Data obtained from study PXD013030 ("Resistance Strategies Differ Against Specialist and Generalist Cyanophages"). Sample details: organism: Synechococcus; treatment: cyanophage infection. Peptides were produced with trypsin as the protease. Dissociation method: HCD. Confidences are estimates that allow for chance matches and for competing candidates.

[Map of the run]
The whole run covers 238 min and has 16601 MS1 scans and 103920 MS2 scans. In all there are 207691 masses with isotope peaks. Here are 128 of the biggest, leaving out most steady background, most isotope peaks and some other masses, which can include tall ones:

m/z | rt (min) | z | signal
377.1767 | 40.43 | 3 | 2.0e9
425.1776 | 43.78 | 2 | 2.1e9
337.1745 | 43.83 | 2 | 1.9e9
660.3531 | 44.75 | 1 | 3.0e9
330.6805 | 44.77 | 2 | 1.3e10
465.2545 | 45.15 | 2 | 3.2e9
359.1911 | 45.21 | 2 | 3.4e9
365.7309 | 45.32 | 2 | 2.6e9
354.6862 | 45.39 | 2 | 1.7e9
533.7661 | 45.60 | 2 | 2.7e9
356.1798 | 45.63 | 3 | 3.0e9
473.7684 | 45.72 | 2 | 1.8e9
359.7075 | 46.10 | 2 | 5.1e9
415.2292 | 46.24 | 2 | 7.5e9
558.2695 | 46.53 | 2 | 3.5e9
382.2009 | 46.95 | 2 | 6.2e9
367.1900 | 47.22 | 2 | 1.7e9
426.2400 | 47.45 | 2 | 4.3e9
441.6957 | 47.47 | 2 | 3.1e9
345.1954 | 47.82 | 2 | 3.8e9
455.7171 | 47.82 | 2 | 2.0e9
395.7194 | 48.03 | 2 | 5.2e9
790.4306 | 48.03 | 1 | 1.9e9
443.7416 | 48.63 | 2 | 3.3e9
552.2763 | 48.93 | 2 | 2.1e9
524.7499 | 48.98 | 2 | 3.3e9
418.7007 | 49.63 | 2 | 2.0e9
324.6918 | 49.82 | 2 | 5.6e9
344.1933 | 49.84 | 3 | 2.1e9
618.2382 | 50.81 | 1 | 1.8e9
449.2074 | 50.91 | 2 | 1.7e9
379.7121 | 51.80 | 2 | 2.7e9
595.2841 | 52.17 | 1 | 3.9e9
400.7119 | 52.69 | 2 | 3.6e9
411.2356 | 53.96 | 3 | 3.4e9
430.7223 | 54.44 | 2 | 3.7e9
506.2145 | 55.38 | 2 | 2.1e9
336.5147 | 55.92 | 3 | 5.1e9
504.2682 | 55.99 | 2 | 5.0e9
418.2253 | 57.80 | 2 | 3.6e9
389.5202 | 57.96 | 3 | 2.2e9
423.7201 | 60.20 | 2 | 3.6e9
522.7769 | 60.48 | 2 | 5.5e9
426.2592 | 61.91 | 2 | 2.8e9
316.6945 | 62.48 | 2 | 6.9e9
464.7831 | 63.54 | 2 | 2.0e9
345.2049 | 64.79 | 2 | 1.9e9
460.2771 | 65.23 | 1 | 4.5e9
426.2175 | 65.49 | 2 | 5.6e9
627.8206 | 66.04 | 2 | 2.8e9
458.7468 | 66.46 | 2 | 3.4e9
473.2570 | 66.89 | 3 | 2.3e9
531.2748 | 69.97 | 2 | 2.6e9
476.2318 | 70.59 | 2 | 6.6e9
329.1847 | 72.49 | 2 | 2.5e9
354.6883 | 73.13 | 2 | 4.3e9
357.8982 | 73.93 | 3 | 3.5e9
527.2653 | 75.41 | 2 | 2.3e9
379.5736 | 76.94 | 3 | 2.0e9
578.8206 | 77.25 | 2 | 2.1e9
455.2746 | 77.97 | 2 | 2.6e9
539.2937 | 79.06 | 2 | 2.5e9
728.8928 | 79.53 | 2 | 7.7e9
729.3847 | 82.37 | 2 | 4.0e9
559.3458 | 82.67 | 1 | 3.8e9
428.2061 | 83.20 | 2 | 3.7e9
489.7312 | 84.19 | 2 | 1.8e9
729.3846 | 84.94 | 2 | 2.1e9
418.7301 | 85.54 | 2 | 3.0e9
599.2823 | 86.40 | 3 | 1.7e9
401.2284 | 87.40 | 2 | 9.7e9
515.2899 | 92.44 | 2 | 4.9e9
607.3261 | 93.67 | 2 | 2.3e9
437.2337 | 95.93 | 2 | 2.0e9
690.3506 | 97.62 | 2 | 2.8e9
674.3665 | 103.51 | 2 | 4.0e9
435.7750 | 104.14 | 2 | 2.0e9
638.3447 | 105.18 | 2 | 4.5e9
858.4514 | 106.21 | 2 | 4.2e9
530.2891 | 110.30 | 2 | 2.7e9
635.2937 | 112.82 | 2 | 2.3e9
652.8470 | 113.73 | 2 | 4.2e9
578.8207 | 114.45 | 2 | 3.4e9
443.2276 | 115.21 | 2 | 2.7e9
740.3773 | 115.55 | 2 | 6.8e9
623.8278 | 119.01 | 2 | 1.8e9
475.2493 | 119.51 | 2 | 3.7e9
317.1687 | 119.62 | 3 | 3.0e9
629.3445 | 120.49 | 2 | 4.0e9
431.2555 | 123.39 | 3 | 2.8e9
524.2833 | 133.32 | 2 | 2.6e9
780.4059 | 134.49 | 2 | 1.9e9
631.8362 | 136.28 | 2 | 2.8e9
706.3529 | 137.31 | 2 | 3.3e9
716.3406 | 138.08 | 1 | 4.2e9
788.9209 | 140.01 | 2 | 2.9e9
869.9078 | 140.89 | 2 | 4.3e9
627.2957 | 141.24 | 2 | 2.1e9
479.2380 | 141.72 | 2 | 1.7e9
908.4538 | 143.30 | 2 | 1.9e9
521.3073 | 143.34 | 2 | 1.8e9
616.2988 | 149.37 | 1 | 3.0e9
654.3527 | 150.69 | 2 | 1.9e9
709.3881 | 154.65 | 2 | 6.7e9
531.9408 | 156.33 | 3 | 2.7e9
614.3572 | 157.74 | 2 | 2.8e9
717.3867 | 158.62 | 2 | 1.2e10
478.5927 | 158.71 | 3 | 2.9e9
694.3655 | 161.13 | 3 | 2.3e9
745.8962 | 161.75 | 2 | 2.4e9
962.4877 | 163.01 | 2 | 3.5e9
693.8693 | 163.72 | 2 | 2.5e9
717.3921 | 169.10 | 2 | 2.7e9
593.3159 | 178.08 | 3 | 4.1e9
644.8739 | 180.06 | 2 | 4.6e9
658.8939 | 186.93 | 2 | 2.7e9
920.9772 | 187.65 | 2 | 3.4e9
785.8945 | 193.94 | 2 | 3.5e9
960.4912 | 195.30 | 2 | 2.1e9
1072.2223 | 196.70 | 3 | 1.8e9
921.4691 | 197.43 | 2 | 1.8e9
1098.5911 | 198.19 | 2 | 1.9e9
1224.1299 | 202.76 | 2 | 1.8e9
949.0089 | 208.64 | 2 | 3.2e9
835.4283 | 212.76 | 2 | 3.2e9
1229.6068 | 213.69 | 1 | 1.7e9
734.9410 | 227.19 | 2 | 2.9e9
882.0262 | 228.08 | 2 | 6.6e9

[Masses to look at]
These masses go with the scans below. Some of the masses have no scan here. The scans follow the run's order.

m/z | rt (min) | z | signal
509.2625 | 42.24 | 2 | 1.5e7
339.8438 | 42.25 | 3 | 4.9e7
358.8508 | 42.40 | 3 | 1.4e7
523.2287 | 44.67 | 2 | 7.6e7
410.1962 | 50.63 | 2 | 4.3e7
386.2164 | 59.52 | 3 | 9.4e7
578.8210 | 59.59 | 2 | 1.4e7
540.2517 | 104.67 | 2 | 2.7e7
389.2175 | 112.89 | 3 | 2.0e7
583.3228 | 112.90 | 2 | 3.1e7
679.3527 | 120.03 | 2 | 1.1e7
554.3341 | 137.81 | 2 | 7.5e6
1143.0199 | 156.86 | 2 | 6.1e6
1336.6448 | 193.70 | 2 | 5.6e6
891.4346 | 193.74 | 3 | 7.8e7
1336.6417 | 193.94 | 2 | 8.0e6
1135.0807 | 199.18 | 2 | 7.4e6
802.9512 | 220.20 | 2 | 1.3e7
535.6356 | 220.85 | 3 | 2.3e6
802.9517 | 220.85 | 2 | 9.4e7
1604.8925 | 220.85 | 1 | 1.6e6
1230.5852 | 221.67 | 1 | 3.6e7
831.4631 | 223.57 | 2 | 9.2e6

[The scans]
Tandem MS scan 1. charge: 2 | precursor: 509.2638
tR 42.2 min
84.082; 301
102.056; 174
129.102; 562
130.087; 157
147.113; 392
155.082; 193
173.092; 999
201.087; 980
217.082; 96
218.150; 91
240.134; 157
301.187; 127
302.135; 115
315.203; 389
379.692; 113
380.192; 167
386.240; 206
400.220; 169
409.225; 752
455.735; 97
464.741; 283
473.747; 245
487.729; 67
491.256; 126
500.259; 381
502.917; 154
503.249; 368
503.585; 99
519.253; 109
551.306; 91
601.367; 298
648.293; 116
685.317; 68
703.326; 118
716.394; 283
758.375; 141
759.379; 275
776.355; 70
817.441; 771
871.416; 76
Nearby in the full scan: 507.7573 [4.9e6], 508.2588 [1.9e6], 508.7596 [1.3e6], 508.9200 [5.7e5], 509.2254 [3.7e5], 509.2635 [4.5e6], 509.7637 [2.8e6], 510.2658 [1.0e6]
Fragment assignments: y1 (147.113), y2 (218.150), y3 (315.203), y4 (386.240), y6 (601.367), y6^2 (301.187), y7 (716.394), y8 (817.441), y8^2 (409.225), y9^2 (473.747), b2 (201.087), b3 (302.135), b7 (703.326), b9 (871.416), y1-18 (129.102), y1-17 (130.087), y8-18^2 (400.220), y9-18^2 (464.741), b7-18 (685.317), a2 (173.092), parent-18^2 (500.259), TD internal (217.082), APA internal (240.134), immonium K-17 (84.082), immonium E (102.056)
First choice: AETDSKAPAK (prob. 0.99)

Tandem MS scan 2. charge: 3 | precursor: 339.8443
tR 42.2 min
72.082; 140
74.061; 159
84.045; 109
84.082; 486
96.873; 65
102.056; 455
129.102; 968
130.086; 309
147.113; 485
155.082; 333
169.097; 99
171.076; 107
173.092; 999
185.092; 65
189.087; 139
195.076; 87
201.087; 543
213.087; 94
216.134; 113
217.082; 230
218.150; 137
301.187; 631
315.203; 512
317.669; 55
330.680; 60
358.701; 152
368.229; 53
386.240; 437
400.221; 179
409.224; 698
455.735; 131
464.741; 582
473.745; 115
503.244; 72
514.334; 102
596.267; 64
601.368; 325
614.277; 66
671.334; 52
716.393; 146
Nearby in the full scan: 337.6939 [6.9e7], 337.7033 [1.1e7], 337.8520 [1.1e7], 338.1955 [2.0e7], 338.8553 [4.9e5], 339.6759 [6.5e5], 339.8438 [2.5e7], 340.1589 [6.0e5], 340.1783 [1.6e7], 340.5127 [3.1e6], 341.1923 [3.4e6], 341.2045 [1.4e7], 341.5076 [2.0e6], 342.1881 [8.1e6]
The same neutral mass as scan 1, at another charge and at about the same time. The peaks in common include that scan's y2, y3, y4, y6, y6^2, y7, y8^2 and y9^2.
Fragment assignments: y1 (147.113), y1^2 (74.061), y2 (218.150), y3 (315.203), y4 (386.240), y5 (514.334), y6 (601.368), y6^2 (301.187), y7 (716.393), y7^2 (358.701), y8^2 (409.224), y9^2 (473.745), b2 (201.087), y1-18 (129.102), y1-17 (130.086), y4-18 (368.229), y8-18^2 (400.221), y9-18^2 (464.741), b6-18 (614.277), a2 (173.092), AP internal (169.097), TD-28 internal (189.087), SK internal (216.134), TD internal (217.082), immonium E-18 (84.045), immonium K-17 (84.082), immonium E (102.056)
First choice: AETDSKAPAK (prob. 0.99)

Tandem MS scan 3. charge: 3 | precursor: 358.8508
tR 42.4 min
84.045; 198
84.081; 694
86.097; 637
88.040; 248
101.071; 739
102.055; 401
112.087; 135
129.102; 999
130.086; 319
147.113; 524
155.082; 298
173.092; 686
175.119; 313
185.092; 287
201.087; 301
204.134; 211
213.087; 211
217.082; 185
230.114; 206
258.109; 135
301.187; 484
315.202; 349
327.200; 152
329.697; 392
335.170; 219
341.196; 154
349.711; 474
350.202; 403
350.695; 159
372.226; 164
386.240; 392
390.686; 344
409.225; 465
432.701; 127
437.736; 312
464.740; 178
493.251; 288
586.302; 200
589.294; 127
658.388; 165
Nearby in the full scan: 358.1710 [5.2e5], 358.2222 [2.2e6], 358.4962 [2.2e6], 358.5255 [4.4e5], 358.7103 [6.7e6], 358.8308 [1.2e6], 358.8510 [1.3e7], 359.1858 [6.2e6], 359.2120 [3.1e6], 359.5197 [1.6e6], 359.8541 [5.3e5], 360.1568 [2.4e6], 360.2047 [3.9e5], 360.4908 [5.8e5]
Fragment assignments: y1 (147.113), y3 (315.202), y4 (386.240), y6 (658.388), y6^2 (329.697), y8^2 (437.736), b2 (201.087), y1-18 (129.102), y1-17 (130.086), y9-18^2 (493.251), a2 (173.092), immonium E-18 (84.045), immonium K-17 (84.081), immonium D (88.040), immonium E (102.055)
First choice: AETDSK(cam)APAK (prob. 0.35); else none of these (prob. 0.65)

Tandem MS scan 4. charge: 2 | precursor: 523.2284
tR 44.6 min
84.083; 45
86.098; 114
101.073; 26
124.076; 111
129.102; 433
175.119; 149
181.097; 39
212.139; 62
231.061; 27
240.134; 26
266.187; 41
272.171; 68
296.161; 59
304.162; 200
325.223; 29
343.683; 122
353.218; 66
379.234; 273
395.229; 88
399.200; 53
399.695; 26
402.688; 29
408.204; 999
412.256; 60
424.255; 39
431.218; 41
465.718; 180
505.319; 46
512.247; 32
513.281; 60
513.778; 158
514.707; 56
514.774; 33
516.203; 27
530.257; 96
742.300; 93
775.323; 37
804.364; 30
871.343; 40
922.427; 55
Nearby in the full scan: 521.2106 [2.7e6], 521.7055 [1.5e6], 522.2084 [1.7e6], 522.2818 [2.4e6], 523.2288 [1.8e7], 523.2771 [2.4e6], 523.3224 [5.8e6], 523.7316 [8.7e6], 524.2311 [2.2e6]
Fragment assignments: y1 (175.119), y2 (304.162), y4 (530.257), y5^2 (343.683), y6^2 (408.204), y7^2 (465.718), b2 (231.061), b4 (516.203), b6 (742.300), b7 (871.343), y4-18 (512.247), y6-18^2 (399.200), y6-17^2 (399.695)
First choice: DDERPEER (prob. 0.90)

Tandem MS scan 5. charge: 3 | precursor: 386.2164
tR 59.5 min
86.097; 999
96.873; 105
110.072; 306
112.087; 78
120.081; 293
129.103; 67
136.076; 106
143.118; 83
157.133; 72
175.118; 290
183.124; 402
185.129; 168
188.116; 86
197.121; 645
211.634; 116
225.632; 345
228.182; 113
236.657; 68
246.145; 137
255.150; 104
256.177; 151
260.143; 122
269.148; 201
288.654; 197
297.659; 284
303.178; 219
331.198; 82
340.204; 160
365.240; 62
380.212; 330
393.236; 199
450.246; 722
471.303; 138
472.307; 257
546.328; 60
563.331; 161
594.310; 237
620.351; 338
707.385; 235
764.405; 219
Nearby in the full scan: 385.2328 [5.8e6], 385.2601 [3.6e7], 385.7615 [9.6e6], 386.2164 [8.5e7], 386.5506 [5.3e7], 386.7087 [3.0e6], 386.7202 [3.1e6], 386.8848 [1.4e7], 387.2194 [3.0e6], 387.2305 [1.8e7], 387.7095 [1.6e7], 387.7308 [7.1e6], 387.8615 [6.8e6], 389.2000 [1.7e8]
Fragment assignments: y1 (175.118), y2 (303.178), y3 (450.246), y4 (563.331), y5 (620.351), y7 (764.405), b2 (256.177), b3 (393.236), b3^2 (197.121), b4^2 (225.632), b5^2 (269.148), b6 (594.310), b6^2 (297.659), b2-17^2 (120.081), b3-18^2 (188.116), b5-18^2 (260.143), b6-18^2 (288.654), a2 (228.182), a3 (365.240), parent-18^3 (380.212), immonium L/I (86.097), immonium H (110.072), immonium R-17 (112.087)
First choice: RVHGSGLFQR (prob. 0.99)

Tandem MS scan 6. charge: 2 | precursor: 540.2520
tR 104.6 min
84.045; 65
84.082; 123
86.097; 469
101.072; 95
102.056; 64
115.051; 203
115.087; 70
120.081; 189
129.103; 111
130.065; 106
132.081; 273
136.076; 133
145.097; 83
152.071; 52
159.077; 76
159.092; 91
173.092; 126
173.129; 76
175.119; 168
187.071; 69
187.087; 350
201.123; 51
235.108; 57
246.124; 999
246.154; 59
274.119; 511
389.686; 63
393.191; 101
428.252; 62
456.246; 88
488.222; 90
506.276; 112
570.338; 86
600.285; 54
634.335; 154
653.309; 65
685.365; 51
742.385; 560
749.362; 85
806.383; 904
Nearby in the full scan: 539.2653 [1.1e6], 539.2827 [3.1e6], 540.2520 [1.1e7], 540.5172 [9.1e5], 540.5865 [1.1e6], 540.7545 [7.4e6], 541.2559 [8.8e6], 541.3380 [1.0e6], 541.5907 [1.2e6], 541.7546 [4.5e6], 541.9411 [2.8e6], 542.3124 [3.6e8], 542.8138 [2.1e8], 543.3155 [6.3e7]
Fragment assignments: y1 (175.119), y2 (246.154), y3 (393.191), y4 (506.276), y5 (634.335), y6 (749.362), y7 (806.383), b2 (274.119), y5-64 (570.338), y6-64 (685.365), y7-64 (742.385), y8-17^2 (488.222), a2 (246.124), immonium Q-17 (84.045), immonium L/I (86.097), immonium Q (101.072), immonium W (159.092)
First choice: SWGDQLM(ox)AR (prob. 0.99)

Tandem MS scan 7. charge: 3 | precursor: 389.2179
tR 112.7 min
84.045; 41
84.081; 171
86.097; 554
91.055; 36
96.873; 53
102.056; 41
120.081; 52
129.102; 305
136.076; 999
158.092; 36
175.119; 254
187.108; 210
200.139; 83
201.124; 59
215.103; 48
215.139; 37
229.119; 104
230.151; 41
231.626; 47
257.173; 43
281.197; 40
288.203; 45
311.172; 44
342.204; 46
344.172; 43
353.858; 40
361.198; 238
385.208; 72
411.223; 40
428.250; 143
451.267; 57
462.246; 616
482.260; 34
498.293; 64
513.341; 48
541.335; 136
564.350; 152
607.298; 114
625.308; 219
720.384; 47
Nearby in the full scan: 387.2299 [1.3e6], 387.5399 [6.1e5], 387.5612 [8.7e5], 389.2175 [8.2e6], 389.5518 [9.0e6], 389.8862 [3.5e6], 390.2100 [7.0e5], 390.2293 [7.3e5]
Fragment assignments: y1 (175.119), y2 (361.198), y3 (462.246), y3^2 (231.626), y4 (625.308), b2 (200.139), b4 (428.250), b5 (541.335), y1-17 (158.092), y2-17 (344.172), y4-18 (607.298), y5-18 (720.384), b3-18 (281.197), b4-17 (411.223), a5 (513.341), VE-28 internal (201.124), VE internal (229.119), VEI internal (342.204), immonium E-18 (84.045), immonium K-17 (84.081), immonium L/I (86.097), immonium E (102.056), immonium Y (136.076)
First choice: AKVEIYTWR (prob. 0.99)

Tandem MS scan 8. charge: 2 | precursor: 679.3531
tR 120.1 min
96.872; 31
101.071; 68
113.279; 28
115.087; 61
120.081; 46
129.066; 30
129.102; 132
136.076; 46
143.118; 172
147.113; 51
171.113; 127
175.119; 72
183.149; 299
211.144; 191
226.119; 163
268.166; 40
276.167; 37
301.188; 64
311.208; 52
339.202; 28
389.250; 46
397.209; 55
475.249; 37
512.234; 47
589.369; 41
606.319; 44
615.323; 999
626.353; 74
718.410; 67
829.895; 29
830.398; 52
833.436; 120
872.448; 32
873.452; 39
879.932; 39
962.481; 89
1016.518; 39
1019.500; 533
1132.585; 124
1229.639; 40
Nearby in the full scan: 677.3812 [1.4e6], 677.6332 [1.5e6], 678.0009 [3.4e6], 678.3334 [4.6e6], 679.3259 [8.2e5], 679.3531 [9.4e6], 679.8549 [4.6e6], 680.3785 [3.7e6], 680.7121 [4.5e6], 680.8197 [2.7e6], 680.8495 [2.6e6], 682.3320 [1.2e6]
Fragment assignments: y1 (175.119), y2 (276.167), y3 (389.250), y5 (589.369), y6 (718.410), y7 (833.436), y8 (962.481), y9 (1019.500), y10 (1132.585), y11 (1229.639), y11^2 (615.323), b2 (129.066), b3 (226.119), b4 (339.202), y11-18^2 (606.319), a2 (101.071), a4 (311.208), LG-28 internal (143.118), LG internal (171.113), PL-28 internal (183.149), PL internal (211.144), PLG internal (268.166), PLGE internal (397.209), PLGED internal (512.234)
First choice: GAPLGEDETVLTR (prob. 0.99)

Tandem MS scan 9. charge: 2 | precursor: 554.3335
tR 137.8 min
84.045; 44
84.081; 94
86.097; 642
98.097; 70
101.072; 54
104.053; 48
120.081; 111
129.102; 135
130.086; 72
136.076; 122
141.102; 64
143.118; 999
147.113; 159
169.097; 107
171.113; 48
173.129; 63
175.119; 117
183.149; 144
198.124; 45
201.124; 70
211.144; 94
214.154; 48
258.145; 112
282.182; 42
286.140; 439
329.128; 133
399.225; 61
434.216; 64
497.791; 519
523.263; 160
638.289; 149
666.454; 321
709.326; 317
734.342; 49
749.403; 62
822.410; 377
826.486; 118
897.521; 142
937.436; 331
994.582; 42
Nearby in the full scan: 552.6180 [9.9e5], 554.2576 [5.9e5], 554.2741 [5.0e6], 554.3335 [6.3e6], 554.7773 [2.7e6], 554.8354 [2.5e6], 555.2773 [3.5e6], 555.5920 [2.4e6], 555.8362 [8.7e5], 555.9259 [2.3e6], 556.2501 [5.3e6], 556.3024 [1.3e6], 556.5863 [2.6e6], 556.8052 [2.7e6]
Fragment assignments: y1 (147.113), y6 (666.454), y7 (826.486), y8 (897.521), y9 (994.582), y9^2 (497.791), b2 (211.144), b3 (282.182), b7 (749.403), y1-18 (129.102), y1-17 (130.086), a2 (183.149), PAC(cam) internal (329.128), immonium K-17 (84.081), immonium L/I (86.097)
First choice: LPAC(cam)PPLLVK (prob. 0.99)

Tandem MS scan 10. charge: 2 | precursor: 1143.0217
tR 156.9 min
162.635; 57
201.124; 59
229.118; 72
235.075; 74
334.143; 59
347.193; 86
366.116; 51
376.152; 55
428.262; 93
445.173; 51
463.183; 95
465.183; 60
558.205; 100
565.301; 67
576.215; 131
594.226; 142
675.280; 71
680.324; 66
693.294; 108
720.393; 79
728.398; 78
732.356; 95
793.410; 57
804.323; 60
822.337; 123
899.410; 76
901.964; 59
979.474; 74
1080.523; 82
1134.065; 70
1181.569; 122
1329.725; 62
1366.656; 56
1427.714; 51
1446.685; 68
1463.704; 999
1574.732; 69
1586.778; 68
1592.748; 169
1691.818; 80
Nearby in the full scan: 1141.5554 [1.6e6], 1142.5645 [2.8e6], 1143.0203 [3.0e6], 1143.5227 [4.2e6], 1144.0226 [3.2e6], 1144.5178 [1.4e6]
Fragment assignments: y3 (347.193), y5 (565.301), y6 (680.324), y7 (793.410), y9 (979.474), y10 (1080.523), y11 (1181.569), y13 (1366.656), y14 (1463.704), y14^2 (732.356), y15 (1592.748), y16 (1691.818), b2 (229.118), b3 (376.152), b4 (463.183), b5 (594.226), b6 (693.294), b7 (822.337), y14-17 (1446.685), y15-18 (1574.732), b4-18 (445.173), b5-18 (576.215), b6-18 (675.280), b7-18 (804.323), a2 (201.124), M(ox)S internal (235.075), VM(ox)S internal (334.143), M(ox)SM internal (366.116), VM(ox)SM internal (465.183)
First choice: EVM(ox)SMVEPGQTTGELDAFAEK (prob. 0.98)

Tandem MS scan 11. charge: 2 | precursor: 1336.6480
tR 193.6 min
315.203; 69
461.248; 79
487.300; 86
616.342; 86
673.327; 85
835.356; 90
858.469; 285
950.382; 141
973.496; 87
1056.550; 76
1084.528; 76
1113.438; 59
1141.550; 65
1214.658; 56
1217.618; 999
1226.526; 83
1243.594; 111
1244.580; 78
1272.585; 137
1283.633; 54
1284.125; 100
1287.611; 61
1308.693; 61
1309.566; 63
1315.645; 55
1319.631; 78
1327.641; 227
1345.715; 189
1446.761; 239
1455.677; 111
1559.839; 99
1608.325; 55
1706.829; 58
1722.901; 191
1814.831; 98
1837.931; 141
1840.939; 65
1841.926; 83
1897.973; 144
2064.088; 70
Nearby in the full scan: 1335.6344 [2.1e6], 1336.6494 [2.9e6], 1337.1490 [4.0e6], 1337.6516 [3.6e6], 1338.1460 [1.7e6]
Fragment assignments: y4 (487.300), y5 (616.342), y7 (858.469), y8 (973.496), y10 (1217.618), y11 (1345.715), y12 (1446.761), y13 (1559.839), y14 (1722.901), y15 (1837.931), y19^2 (1084.528), y20^2 (1141.550), y22^2 (1243.594), b9 (835.356), b10 (950.382), b11 (1113.438), b12 (1226.526), b14 (1455.677), b17 (1814.831), b13-18 (1309.566), parent-18^2 (1327.641)
First choice: VSGFNSGADDYLTKPFDLEELQAR (prob. 0.99)

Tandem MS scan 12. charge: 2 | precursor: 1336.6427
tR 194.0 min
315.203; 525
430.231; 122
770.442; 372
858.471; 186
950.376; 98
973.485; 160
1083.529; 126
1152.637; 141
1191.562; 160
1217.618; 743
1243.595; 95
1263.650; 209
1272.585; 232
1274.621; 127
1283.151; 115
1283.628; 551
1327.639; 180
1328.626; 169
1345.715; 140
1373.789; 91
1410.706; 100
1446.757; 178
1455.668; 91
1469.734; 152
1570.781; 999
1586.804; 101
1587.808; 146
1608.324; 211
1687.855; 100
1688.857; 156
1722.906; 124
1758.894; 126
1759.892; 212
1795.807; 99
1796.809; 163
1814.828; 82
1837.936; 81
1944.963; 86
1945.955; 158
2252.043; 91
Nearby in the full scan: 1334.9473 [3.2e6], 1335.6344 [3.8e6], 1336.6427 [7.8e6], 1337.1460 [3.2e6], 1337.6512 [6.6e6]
The same precursor as scan 11 and at about the same time. Recurring here: scan 11's y7, y8, y10, y11, y12, y14, y15 and y22^2.
Fragment assignments: y7 (858.471), y8 (973.485), y10 (1217.618), y11 (1345.715), y12 (1446.757), y14 (1722.906), y15 (1837.936), y22^2 (1243.595), b10 (950.376), b14 (1455.668), b17 (1814.828), b17-18 (1796.809), parent-18^2 (1327.639)
First choice: VSGFNSGADDYLTKPFDLEELQAR (prob. 0.90)

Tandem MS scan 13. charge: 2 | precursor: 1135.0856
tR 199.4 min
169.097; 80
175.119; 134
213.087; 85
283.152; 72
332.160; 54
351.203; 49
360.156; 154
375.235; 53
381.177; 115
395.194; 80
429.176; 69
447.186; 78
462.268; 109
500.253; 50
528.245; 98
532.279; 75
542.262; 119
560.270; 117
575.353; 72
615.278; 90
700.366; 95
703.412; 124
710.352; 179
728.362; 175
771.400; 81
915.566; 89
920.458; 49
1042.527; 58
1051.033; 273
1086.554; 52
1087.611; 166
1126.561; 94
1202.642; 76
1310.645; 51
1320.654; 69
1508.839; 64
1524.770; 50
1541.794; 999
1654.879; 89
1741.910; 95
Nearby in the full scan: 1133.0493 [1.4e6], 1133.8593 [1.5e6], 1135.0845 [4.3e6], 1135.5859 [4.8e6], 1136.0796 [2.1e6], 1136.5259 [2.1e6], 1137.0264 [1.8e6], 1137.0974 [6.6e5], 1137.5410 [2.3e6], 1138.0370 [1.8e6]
Fragment assignments: y1 (175.119), y3 (375.235), y4 (462.268), y5 (575.353), y6 (703.412), y8 (915.566), y10 (1087.611), y11 (1202.642), y14 (1541.794), y14^2 (771.400), y15 (1654.879), y16 (1741.910), y19^2 (1051.033), y20^2 (1086.554), b2 (169.097), b4 (381.177), b5 (528.245), b6 (615.278), b7 (728.362), y14-17 (1524.770), y19-17^2 (1042.527), b7-18 (710.352), a5 (500.253), a7 (700.366), parent-17^2 (1126.561), PD internal (213.087), PDF internal (360.156), PDFS internal (447.186), PDFSL internal (560.270)
First choice: PAPDFSLPNQDGDLVQLSSLR (prob. 0.90)

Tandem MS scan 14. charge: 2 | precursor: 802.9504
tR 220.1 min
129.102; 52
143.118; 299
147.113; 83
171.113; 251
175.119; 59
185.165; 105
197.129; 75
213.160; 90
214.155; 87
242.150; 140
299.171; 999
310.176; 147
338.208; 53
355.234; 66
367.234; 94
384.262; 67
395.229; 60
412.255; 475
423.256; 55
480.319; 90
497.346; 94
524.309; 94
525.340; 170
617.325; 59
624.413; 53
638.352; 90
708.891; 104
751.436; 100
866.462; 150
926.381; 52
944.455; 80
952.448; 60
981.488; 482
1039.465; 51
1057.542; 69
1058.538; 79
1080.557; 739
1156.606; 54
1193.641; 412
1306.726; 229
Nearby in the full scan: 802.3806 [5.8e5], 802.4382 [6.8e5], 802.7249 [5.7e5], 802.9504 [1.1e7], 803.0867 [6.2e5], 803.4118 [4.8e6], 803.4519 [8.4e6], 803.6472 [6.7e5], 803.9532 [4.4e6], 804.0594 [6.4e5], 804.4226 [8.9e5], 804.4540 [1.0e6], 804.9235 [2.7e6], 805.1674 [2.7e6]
Fragment assignments: y1 (147.113), y2 (310.176), y3 (423.256), y4 (524.309), y5 (638.352), y6 (751.436), y7 (866.462), y8 (981.488), y9 (1080.557), y10 (1193.641), y11 (1306.726), b2 (171.113), b3 (299.171), b4 (412.255), b5 (525.340), b6 (624.413), y1-18 (129.102), y12-18^2 (708.891), b4-17 (395.229), a2 (143.118), a4 (384.262), a5 (497.346), LV-28 internal (185.165), LV internal (213.160), IQ-28 internal (214.155), IQ internal (242.150), IQL internal (355.234)
First choice: GIQLLVDDLNTLYK (prob. 0.99)

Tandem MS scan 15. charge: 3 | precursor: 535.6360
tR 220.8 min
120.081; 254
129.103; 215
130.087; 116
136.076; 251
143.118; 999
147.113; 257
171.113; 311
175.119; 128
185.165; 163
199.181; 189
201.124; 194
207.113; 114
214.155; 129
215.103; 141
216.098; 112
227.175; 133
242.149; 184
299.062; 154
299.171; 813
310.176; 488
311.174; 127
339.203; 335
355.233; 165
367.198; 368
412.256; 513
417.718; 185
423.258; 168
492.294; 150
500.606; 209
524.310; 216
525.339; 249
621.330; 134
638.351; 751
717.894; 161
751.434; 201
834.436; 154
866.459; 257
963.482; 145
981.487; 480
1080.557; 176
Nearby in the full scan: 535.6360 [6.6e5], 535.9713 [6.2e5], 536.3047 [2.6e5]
Same neutral mass as scan 14, in a different charge state. Recurring here: scan 14's y2, y3, y4, y5, y6, y7, y8 and y9.
Fragment assignments: y1 (147.113), y2 (310.176), y3 (423.258), y4 (524.310), y5 (638.351), y6 (751.434), y7 (866.459), y8 (981.487), y9 (1080.557), y12^2 (717.894), b2 (171.113), b3 (299.171), b4 (412.256), b5 (525.339), y1-18 (129.103), y1-17 (130.087), y5-17 (621.330), y8-18 (963.482), a2 (143.118), LL-28 internal (199.181), IQ-28 internal (214.155), VD internal (215.103), NT internal (216.098), LL internal (227.175), IQ internal (242.149), IQL internal (355.233), immonium Y (136.076)
First choice: GIQLLVDDLNTLYK (prob. 0.99)

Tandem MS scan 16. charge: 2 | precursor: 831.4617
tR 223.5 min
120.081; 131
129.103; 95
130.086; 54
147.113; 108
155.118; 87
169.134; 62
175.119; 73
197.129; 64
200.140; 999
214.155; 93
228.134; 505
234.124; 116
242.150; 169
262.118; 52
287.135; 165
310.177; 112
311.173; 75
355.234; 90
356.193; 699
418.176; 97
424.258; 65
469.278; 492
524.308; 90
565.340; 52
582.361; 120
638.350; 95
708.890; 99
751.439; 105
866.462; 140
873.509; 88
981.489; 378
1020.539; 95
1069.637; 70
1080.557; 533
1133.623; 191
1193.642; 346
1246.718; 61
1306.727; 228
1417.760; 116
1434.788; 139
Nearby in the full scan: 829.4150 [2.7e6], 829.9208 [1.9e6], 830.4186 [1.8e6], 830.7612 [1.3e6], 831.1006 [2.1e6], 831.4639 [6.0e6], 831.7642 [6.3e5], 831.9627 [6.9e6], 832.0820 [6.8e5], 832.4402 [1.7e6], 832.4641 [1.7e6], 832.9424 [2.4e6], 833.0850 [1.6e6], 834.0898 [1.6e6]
Against scan 14, this peptide measures about 57.02 Da heavier. The peaks in common include scan 14's y4, y5, y6, y7, y8, y9, y10 and y11. Shifted by that mass: that scan's b2 to 228.134, b3 to 356.193, b4 to 469.278, b5 to 582.361.
Fragment assignments: y1 (147.113), y2 (310.177), y4 (524.308), y5 (638.350), y6 (751.439), y7 (866.462), y8 (981.489), y9 (1080.557), y10 (1193.642), y11 (1306.727), y12 (1434.788), b2 (228.134), b3 (356.193), b4 (469.278), b5 (582.361), y1-18 (129.103), y1-17 (130.086), y12-17 (1417.760), y12-18^2 (708.890), b5-17 (565.340), a2 (200.140), IQ-28 internal (214.155), IQ internal (242.150), IQL internal (355.234)
First choice: (cam)-GIQLLVDDLNTLYK (prob. 0.70); else none of these (prob. 0.30)

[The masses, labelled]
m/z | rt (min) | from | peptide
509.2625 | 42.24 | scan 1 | AETDSKAPAK
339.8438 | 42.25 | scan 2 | AETDSKAPAK
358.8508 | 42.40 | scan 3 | AETDSK(cam)APAK (only a guess)
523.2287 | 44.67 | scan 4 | DDERPEER
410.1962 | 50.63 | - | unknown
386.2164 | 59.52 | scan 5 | RVHGSGLFQR
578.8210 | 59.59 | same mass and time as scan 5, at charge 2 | RVHGSGLFQR
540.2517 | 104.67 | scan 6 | SWGDQLM(ox)AR
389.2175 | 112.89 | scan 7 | AKVEIYTWR
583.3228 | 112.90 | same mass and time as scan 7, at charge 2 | AKVEIYTWR
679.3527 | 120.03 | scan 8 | GAPLGEDETVLTR
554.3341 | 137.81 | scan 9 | LPAC(cam)PPLLVK
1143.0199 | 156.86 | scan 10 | EVM(ox)SMVEPGQTTGELDAFAEK
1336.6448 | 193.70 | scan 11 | VSGFNSGADDYLTKPFDLEELQAR
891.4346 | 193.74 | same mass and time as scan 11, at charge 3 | VSGFNSGADDYLTKPFDLEELQAR
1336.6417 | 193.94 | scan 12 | VSGFNSGADDYLTKPFDLEELQAR
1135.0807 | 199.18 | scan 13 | PAPDFSLPNQDGDLVQLSSLR
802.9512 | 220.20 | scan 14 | GIQLLVDDLNTLYK
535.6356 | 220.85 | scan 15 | GIQLLVDDLNTLYK
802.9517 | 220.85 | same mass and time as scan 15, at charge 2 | GIQLLVDDLNTLYK
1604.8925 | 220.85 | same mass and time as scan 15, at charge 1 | GIQLLVDDLNTLYK
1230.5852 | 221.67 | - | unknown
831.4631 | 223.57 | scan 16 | (cam)-GIQLLVDDLNTLYK (uncertain)